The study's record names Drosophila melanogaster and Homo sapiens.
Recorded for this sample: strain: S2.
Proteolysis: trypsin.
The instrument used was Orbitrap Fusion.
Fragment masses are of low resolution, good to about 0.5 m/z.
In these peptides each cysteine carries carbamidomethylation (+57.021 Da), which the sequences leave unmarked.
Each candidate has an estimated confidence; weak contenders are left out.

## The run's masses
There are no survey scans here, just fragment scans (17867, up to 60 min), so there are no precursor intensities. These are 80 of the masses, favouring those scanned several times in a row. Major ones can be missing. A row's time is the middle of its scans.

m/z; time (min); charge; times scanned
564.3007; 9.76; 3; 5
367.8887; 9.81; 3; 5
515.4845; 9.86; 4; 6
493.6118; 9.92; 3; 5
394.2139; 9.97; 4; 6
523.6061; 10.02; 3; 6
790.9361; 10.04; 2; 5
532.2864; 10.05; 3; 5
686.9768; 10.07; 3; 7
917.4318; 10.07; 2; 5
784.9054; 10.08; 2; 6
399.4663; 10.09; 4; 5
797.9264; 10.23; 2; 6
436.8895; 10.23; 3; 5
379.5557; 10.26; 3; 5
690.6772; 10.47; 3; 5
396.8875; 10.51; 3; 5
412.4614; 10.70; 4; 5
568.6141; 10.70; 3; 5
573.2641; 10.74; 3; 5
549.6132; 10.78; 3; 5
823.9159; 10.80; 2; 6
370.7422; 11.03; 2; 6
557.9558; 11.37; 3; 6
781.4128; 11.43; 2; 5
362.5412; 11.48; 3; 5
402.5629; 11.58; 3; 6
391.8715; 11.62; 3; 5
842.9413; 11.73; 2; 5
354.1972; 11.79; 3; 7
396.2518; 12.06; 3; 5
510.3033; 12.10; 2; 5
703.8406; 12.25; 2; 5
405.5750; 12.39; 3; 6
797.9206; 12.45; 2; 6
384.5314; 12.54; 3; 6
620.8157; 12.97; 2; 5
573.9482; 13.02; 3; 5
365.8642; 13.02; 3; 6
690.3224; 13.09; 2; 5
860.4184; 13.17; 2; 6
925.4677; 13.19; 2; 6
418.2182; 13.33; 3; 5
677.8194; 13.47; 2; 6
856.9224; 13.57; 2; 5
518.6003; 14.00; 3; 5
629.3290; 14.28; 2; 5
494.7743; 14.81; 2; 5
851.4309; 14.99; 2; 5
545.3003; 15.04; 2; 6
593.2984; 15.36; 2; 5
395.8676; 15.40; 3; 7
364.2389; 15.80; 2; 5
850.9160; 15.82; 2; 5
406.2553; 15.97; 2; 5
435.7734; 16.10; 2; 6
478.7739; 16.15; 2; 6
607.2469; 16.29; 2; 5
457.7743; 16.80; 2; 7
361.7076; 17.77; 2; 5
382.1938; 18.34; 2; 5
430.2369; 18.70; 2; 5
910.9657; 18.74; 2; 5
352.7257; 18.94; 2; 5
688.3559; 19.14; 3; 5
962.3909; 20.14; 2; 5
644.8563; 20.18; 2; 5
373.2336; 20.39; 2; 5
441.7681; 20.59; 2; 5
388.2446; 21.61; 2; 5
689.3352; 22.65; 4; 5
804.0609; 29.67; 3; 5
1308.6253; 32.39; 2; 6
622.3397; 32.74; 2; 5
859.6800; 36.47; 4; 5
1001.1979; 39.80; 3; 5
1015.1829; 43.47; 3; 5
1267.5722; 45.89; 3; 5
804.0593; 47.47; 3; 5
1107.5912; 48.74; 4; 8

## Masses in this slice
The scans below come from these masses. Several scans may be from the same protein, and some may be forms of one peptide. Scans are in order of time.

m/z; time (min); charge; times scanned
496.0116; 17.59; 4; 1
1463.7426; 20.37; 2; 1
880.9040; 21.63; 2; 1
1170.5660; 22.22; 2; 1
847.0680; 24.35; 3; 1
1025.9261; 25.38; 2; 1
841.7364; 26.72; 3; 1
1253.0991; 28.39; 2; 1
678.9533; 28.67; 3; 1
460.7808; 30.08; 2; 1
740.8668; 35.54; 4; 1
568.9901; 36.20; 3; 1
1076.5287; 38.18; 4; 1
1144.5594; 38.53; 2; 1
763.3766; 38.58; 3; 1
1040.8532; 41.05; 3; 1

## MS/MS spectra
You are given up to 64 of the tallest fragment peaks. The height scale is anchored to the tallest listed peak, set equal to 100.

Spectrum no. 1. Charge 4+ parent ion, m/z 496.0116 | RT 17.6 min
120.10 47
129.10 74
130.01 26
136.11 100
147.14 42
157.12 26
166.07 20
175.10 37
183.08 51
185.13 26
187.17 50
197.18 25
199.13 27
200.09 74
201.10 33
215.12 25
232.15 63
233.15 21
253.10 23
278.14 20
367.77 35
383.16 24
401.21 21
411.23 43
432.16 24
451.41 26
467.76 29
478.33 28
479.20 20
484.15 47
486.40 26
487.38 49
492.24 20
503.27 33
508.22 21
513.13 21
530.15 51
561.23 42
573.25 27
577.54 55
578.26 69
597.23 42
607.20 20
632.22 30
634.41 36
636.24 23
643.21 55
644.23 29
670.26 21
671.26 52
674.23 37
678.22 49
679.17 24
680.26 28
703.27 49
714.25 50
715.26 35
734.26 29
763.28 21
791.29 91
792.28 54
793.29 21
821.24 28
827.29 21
Best candidate: KGESQLALYGLSHIHDGR
Confidence: high
Protein: Double-strand break repair protein (mre11, Q9XYZ4)
Assignments:
136.11	imm. Y
578.26	y10^2+
232.15	y2
643.21	b6
530.15	b5
714.25	b7
484.15	y4
597.23	y5
175.10	y1
634.41	y11^2+
467.76	y8^2+
644.23	b6 isotope
734.26	y6
821.24	y7
157.12	y1-H2O
215.12	y2-NH3
670.26	y12^2+
827.29	b8
513.13	b5-NH3

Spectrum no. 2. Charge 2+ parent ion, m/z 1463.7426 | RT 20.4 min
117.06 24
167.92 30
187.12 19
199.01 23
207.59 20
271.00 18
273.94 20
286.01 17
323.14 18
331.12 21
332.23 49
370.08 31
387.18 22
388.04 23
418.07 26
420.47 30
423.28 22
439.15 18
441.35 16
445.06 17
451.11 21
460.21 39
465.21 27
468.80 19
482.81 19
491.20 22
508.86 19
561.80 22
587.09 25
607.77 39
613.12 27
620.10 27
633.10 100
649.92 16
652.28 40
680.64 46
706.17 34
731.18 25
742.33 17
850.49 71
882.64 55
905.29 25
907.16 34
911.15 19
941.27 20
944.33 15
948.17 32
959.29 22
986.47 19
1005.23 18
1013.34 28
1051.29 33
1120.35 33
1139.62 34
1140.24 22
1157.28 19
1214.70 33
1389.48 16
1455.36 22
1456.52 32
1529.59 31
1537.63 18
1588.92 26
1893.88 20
Best candidate: LTATITSGQINTHAQHIAQFCSQSLAK
Confidence: fairly high
Protein: Eukaryotic translation initiation factor 3 subunit H (eIF3h, Q9U9Q4)
Assignments:
633.10	y6
1139.62	y10
1120.35	y20^2+
1588.92	y14
418.07	y4
387.18	b4
331.12	y3
187.12	a2
986.47	b10
1537.63	b15
286.01	b3

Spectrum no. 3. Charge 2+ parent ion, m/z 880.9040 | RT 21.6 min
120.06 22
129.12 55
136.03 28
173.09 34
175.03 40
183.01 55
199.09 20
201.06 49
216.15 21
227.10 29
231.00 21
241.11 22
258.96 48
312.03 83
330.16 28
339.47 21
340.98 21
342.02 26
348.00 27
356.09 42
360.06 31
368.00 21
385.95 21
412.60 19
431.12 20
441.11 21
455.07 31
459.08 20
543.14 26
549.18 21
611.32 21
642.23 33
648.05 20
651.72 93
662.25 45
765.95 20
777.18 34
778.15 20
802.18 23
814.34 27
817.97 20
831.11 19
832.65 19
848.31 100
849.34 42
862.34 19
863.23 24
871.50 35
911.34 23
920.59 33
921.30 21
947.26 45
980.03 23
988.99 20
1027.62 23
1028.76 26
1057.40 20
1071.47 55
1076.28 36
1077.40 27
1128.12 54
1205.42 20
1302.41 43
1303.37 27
Best candidate: VTEEPEEVADLQMDR
Confidence: high
Protein: LD47540p (l(2)k09848, Q7K4B2)
Assignments:
848.31	y7
651.72	y11^2+
312.03	b3-H2O
183.01	b2-H2O
201.06	b2
947.26	y8
662.25	y5
1302.41	y11
849.34	y7 isotope
175.03	y1
1076.28	y9
871.50	prec-H2O^2+
173.09	a2
777.18	y6
330.16	b3
1077.40	y9 isotope
814.34	b7
1303.37	y11 isotope
441.11	b4-H2O
549.18	y4
459.08	b4
1205.42	y10
431.12	a4
778.15	y6 isotope
831.11	y14^2+ or y7-NH3

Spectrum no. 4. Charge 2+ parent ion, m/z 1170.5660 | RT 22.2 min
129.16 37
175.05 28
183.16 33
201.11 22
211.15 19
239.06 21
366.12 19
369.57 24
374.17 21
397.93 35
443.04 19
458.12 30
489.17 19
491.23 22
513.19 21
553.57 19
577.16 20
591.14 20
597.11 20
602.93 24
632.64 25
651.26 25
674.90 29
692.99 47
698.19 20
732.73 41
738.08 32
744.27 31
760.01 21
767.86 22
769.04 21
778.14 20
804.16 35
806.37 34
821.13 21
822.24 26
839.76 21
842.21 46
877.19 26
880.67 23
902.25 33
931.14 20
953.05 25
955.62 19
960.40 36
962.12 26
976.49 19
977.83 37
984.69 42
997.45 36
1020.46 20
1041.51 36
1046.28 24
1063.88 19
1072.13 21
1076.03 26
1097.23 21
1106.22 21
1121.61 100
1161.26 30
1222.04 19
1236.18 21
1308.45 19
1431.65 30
Best candidate: unknown

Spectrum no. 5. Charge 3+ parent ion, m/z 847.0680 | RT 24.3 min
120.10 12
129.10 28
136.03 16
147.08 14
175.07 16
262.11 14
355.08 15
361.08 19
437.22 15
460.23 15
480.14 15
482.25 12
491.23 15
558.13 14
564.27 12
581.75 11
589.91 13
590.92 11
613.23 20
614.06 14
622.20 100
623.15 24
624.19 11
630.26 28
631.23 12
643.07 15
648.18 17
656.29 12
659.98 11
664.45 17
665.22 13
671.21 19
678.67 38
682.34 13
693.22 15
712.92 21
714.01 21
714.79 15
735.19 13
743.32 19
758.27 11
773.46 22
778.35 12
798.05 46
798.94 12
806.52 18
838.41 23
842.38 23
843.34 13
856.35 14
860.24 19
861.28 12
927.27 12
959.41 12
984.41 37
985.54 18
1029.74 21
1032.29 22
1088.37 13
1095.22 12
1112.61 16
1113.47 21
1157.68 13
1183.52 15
Best candidate: HCHEESSNM[+15.9949]DLAQGALLGLVVDK
Confidence: high
Protein: Eukaryotic translation initiation factor 3 subunit H (eIF3h, Q9U9Q4)
Assignments:
622.20	b10^2+
678.67	b11^2+
984.41	y10
630.26	y6
838.41	y8-H2O
842.38	b15^2+
714.01	b12^2+
613.23	y6-NH3 or b10-H2O^2+
743.32	y7
361.08	y3
985.54	y10 isotope
1112.61	y11
491.23	b8^2+
1183.52	y12
693.22	b5
460.23	y4
147.08	y1
856.35	y8
262.11	y2
778.35	b13^2+
631.23	y6 isotope

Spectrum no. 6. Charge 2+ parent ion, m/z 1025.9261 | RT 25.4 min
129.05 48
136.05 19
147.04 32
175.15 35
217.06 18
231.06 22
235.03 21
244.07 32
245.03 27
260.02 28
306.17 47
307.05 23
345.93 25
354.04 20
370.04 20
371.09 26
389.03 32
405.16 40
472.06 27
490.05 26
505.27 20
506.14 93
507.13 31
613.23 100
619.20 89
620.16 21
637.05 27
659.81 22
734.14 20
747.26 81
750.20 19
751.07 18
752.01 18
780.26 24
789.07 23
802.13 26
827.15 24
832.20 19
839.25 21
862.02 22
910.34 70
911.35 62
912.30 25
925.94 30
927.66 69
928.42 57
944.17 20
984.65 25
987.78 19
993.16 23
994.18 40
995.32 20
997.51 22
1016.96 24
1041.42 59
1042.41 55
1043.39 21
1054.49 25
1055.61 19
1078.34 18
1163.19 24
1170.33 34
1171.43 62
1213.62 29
Best candidate: SGDETM[+15.9949]DEEMYQLTVMR
Confidence: high
Protein: Eukaryotic translation initiation factor 3 subunit H (eIF3h, Q9U9Q4)
Assignments:
506.14	y4
619.20	y5
747.26	y6
910.34	y7
1041.42	y8
306.17	y2
405.16	y3
175.15	y1
1170.33	y9
389.03	b4
507.13	y4 isotope
260.02	b3
637.05	b6
472.06	b5-H2O
490.05	b5
371.09	b4-H2O
1016.96	prec-H2O^2+
620.16	y5 isotope
734.14	b7-H2O
136.05	imm. Y
752.01	b7

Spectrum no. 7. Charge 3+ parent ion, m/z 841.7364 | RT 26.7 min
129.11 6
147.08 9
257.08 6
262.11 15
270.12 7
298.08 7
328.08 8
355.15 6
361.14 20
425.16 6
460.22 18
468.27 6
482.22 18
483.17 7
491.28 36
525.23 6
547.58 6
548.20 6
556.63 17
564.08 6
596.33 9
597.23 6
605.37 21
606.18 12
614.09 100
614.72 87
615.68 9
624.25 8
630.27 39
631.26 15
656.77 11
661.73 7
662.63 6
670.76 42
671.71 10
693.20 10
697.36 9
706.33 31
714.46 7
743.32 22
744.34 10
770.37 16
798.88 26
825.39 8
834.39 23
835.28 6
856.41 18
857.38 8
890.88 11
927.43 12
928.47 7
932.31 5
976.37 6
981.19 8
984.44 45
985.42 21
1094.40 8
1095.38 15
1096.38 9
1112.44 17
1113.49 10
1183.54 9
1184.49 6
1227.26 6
Relative to scan 5, the neutral mass is about 15.99 Da lighter. The peaks in common include that scan's y2, y3, y4, y6, y7, y8, y10 and y12. Moved by the same mass, divided by the ion's charge: that scan's b10^2+ to 614.09, b11^2+ to 670.76, b13^2+ to 770.37, b15^2+ to 834.39.
Best candidate: HCHEESSNMDLAQGALLGLVVDK
Confidence: high
Protein: Eukaryotic translation initiation factor 3 subunit H (eIF3h, Q9U9Q4)
Assignments:
614.09	b10^2+
984.44	y10
670.76	b11^2+
630.27	y6
491.28	b8^2+
706.33	y14^2+ or b12^2+
798.88	b14^2+
834.39	b15^2+
743.32	y7
985.42	y10 isotope
361.14	y3
856.41	y8
460.22	y4
1112.44	y11 or b9
770.37	b13^2+
262.11	y2
631.26	y6 isotope
927.43	y9
890.88	b16^2+
693.20	b5
744.34	y7 isotope
1183.54	y12
147.08	y1
697.36	b12-H2O^2+ or y14-H2O^2+
857.38	y8 isotope
825.39	b15-H2O^2+
981.19	b8
298.08	b2
928.47	y9 isotope
270.12	a2
661.73	b11-H2O^2+
1227.26	b10
564.08	b4

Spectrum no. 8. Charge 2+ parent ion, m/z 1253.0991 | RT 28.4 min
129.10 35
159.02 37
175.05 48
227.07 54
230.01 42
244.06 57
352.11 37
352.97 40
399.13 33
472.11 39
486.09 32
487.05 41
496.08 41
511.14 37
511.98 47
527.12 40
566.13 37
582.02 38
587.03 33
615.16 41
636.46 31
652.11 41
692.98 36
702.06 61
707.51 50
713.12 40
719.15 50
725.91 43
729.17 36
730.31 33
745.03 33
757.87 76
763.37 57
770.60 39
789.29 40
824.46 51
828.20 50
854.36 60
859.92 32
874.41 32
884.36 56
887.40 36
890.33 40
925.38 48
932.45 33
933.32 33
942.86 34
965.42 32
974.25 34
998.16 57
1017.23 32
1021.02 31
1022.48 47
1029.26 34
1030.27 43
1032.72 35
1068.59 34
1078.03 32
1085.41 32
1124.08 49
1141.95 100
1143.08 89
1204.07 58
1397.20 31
Best candidate: ECPPPAPADSLAVGNSGGVDIPQEK
Confidence: medium
Protein: Peroxisome proliferator-activated receptor gamma coactivator-related protein 1 (PPRC1, Q5VV67, Homo sapiens), if the peptide is right
Assignments:
828.20	y7
652.11	b6
729.17	y6
1029.26	y10

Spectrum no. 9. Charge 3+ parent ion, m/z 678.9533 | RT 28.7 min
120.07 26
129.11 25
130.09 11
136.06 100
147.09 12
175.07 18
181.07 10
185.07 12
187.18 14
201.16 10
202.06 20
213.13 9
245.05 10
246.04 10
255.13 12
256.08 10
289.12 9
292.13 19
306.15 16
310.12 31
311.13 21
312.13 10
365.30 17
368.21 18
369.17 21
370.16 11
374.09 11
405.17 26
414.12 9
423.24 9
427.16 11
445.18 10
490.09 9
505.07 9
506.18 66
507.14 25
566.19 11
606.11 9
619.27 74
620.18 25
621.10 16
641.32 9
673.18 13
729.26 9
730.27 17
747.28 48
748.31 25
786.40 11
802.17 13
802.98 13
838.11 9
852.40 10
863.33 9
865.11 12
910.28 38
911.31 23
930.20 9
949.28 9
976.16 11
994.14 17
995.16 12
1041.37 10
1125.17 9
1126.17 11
Compared with scan 6, the neutral mass is about 16.00 Da lighter. Recurring here: that scan's y1, y2, y3, y4, y5, y6, y7 and y8.
Best candidate: SGDETMDEEMYQLTVMR
Confidence: high
Protein: Eukaryotic translation initiation factor 3 subunit H (eIF3h, Q9U9Q4)
Assignments:
136.06	imm. Y
619.27	y5
506.18	y4
747.28	y6
910.28	y7
310.12	y5^2+
405.17	y3
620.18	y5 isotope
748.31	y6 isotope
507.14	y4 isotope
911.31	y7 isotope
175.07	y1
730.27	y6-NH3
306.15	y2
673.18	prec-H2O^3+
865.11	b8
374.09	y6^2+
1041.37	y8
490.09	b5

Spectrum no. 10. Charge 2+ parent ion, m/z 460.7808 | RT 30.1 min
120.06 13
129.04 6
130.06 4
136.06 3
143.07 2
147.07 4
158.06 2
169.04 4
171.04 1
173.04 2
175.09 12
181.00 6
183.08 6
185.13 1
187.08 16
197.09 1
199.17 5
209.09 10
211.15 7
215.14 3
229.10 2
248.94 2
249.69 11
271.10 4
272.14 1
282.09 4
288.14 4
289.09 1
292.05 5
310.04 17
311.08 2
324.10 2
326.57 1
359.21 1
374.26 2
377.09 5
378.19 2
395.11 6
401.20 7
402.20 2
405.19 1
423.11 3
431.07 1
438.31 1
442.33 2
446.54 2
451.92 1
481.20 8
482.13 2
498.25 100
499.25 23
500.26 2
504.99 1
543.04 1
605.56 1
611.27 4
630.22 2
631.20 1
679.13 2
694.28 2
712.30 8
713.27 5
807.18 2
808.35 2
Best candidate: [-17.0265]-QPTLPLIR
Confidence: high
Protein: Double-strand break repair protein (mre11, Q9XYZ4)
Assignments:
498.25	y4
499.25	y4 isotope
310.04	b3
175.09	y1
249.69	y4^2+
209.09	b2
712.30	y6
481.20	y4-NH3
401.20	y3
181.00	a2
395.11	a4
713.27	y6 isotope
292.05	b3-H2O
611.27	y5
271.10	y2-NH3
282.09	a3
288.14	y2
423.11	b4
694.28	y6-H2O
482.13	y4-NH3 isotope
402.20	y3 isotope

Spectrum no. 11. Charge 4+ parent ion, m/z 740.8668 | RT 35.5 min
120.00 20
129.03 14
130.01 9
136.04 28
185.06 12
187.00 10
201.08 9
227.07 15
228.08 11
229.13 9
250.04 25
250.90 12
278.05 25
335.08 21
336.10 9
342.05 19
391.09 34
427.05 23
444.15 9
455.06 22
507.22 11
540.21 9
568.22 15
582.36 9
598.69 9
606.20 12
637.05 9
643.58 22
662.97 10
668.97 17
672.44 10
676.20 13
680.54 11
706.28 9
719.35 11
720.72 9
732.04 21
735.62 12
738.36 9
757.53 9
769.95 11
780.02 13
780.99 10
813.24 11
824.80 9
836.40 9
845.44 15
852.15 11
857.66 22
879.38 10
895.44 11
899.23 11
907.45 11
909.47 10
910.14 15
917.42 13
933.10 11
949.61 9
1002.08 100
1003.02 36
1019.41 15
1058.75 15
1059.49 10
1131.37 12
Best candidate: NYLPEDLLPSFLHLVIWGHEHDCR
Confidence: high
Protein: Double-strand break repair protein (mre11, Q9XYZ4)
Assignments:
1002.08	y16^2+
391.09	b3
136.04	imm. Y
250.04	a2
278.05	b2
335.08	y2
732.04	b6
120.00	imm. F
1058.75	y17^2+
845.44	b7
910.14	y7 or y14^2+
780.02	y12^2+
933.10	b16^2+
836.40	y13^2+
949.61	y23^3+

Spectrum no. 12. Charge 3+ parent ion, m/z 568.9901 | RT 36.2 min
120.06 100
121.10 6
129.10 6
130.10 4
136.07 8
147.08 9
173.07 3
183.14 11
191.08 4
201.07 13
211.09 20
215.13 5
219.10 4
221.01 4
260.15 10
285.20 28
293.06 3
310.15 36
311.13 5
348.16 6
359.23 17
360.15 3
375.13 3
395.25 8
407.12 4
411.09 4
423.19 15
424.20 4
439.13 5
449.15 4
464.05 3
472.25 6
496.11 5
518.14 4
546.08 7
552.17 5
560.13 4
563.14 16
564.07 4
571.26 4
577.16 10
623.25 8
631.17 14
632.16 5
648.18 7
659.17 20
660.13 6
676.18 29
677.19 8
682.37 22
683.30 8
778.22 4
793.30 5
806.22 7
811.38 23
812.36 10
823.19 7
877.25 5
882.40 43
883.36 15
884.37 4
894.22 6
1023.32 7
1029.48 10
Best candidate: VGYENLFAEIPIVIK
Confidence: high
Protein: Eukaryotic translation initiation factor 3 subunit H (eIF3h, Q9U9Q4)
Assignments:
120.06	imm. F
882.40	y8
676.18	b6
285.20	y5^2+
811.38	y7
682.37	y6
659.17	b6-NH3
359.23	y3
563.14	b5
883.36	y8 isotope
260.15	y2
812.36	y7 isotope
1029.48	y9
147.08	y1
683.30	y6 isotope
136.07	imm. Y
677.19	b6 isotope
806.22	b7-NH3
546.08	b5-NH3
1023.32	b9
648.18	a6
660.13	b6-NH3 isotope
472.25	y4
449.15	b4
564.07	b5 isotope
360.15	y3 isotope

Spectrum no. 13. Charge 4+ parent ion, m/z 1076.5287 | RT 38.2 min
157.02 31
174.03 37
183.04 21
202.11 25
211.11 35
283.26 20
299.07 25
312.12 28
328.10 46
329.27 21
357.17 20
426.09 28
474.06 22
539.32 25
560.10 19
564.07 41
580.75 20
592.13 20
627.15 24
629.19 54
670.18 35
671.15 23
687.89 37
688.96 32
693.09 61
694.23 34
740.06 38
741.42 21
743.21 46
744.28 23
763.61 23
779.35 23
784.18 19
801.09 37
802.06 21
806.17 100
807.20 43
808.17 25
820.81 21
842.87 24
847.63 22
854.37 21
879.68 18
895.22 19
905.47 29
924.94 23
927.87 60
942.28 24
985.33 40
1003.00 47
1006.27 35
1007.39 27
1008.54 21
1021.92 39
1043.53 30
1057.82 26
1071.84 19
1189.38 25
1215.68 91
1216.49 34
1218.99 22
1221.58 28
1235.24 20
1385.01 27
Best candidate: NSPLTNIMMSELNELLPEDKGHNFLDLGTATVLENQM[+15.9949]R at M+2
Confidence: fairly high
Protein: Eukaryotic translation initiation factor 3 subunit H (eIF3h, Q9U9Q4)
Assignments:
806.17	y6
693.09	y5
807.20	y6 isotope
564.07	y4
740.06	b7
174.03	a2
1006.27	y8
694.23	y5 isotope
157.02	y1-H2O
1007.39	y8 isotope
539.32	y9^2+
299.07	b3
627.15	b6

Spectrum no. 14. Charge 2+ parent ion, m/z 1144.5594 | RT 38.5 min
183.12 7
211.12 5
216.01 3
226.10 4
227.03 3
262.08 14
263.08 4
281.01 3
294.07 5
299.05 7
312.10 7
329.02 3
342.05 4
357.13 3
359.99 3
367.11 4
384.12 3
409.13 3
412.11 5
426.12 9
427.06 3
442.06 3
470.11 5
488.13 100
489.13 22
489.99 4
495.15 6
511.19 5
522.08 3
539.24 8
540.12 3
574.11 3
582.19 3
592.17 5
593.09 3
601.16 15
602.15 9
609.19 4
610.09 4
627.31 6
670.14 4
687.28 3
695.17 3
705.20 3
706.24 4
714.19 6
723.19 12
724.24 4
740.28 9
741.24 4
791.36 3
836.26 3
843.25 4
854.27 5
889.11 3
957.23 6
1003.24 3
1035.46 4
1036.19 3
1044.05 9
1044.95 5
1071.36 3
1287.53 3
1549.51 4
Best candidate: NSPLTNIMMSELNELLPEDK
Confidence: high
Protein: Eukaryotic translation initiation factor 3 subunit H (eIF3h, Q9U9Q4)
Assignments:
488.13	y4
489.13	y4 isotope
601.16	y5
262.08	y2
723.19	b7-NH3
740.28	b7
1044.05	y18^2+
299.05	b3
714.19	y6
627.31	b6
495.15	b5-H2O
854.27	b8-NH3
412.11	b4
470.11	y4-H2O
741.24	b7 isotope
724.24	b7-NH3 isotope
610.09	b6-NH3
609.19	b6-H2O
281.01	b3-H2O
384.12	a4
1071.36	b10-H2O

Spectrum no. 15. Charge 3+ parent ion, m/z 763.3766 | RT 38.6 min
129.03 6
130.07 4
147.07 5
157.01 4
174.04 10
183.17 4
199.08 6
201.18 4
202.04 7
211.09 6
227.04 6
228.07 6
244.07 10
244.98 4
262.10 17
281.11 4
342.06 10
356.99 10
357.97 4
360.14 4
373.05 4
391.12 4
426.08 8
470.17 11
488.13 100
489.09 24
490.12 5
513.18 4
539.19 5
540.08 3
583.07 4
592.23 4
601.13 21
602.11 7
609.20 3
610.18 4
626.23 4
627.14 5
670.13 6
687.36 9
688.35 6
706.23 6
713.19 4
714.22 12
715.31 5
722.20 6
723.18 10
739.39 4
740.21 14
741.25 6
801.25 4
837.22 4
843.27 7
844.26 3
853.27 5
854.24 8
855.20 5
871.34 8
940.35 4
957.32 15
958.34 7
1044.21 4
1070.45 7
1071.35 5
Same neutral mass as scan 14, in a different charge state and at about the same time. Recurring here: that scan's b6, b7, y2, y4, y5 and y6.
Best candidate: NSPLTNIMMSELNELLPEDK
Confidence: high
Protein: Eukaryotic translation initiation factor 3 subunit H (eIF3h, Q9U9Q4)
Assignments:
488.13	y4
489.09	y4 isotope
601.13	y5
262.10	y2
957.32	y8
740.21	b7
714.22	y6
470.17	y4-H2O or y8-H2O^2+
723.18	b13^2+ or b7-NH3
244.07	y2-H2O
174.04	a2
871.34	b8
854.24	b8-NH3
602.11	y5 isotope
1070.45	y9
202.04	b2
958.34	y8 isotope
843.27	y7
741.25	b7 isotope
855.20	b8-NH3 isotope
627.14	b6
715.31	y6 isotope
147.07	y1
853.27	b8-H2O
373.05	y3-H2O
391.12	y3
513.18	b5
609.20	b6-H2O

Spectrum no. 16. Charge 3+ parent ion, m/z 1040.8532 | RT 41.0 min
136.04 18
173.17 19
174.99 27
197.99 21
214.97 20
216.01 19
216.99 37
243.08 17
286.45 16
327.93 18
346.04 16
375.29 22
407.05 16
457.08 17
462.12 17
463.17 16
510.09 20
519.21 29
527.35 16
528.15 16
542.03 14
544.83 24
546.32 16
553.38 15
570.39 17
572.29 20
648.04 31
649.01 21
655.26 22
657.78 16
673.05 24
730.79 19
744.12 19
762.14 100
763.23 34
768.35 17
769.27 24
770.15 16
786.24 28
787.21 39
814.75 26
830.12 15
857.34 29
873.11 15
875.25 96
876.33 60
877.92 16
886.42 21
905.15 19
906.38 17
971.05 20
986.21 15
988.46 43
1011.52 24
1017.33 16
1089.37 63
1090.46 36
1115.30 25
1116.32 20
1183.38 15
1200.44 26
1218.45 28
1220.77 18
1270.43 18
Best candidate: SESQLQLSLESLEESELETLINEGSSLR
Confidence: high
Protein: Lysine-specific demethylase 5 (Kdm5, Q9VMJ7)
Assignments:
762.14	y7
875.25	y8
1089.37	y10
876.33	y8 isotope
988.46	y9
787.21	b14^2+
216.99	b2
1090.46	y10 isotope
763.23	y7 isotope
648.04	y6
519.21	y5
857.34	y8-H2O
786.24	b7
1218.45	y11
174.99	y1
1200.44	y11-H2O
1115.30	b10
769.27	b7-NH3
673.05	b6
375.29	y3
886.42	b16-H2O^2+
1116.32	b10 isotope
730.79	y13^2+
744.12	y7-H2O
462.12	y4
770.15	b7-NH3 isotope
873.11	b8
986.21	b9

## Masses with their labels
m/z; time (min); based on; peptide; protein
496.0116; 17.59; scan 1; KGESQLALYGLSHIHDGR; mre11
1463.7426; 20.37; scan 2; LTATITSGQINTHAQHIAQFCSQSLAK; eIF3h
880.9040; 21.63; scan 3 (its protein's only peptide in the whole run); VTEEPEEVADLQMDR; LD47540p (Q7K4B2) (rests on one peptide)
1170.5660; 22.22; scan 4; not assigned; -
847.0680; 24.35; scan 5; HCHEESSNM[+15.9949]DLAQGALLGLVVDK; eIF3h
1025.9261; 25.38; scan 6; SGDETM[+15.9949]DEEMYQLTVMR; eIF3h
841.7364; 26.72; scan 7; HCHEESSNMDLAQGALLGLVVDK; eIF3h
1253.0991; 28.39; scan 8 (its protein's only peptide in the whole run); ECPPPAPADSLAVGNSGGVDIPQEK (uncertain); PPRC1, if the peptide is right (rests on one peptide)
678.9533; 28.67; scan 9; SGDETMDEEMYQLTVMR; eIF3h
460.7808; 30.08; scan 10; [-17.0265]-QPTLPLIR; mre11
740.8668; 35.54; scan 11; NYLPEDLLPSFLHLVIWGHEHDCR; mre11
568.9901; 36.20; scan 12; VGYENLFAEIPIVIK; eIF3h
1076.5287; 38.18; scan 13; NSPLTNIMMSELNELLPEDKGHNFLDLGTATVLENQM[+15.9949]R at M+2; eIF3h
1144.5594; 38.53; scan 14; NSPLTNIMMSELNELLPEDK; eIF3h
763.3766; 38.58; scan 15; NSPLTNIMMSELNELLPEDK; eIF3h
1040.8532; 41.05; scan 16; SESQLQLSLESLEESELETLINEGSSLR; Kdm5

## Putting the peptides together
- Scans 1, 10 and 11: 3 peptides of Double-strand break repair protein (mre11, Q9XYZ4). These scans cover residues 173-190, 240-263 and 370-377 of its 620 residues.
- Scans 2, 5, 6, 7, 9, 12, 13, 14 and 15: 6 peptides of Eukaryotic translation initiation factor 3 subunit H (eIF3h, Q9U9Q4). These scans cover residues 35-57, 70-86, 173-225 and 295-321 of its 338 residues.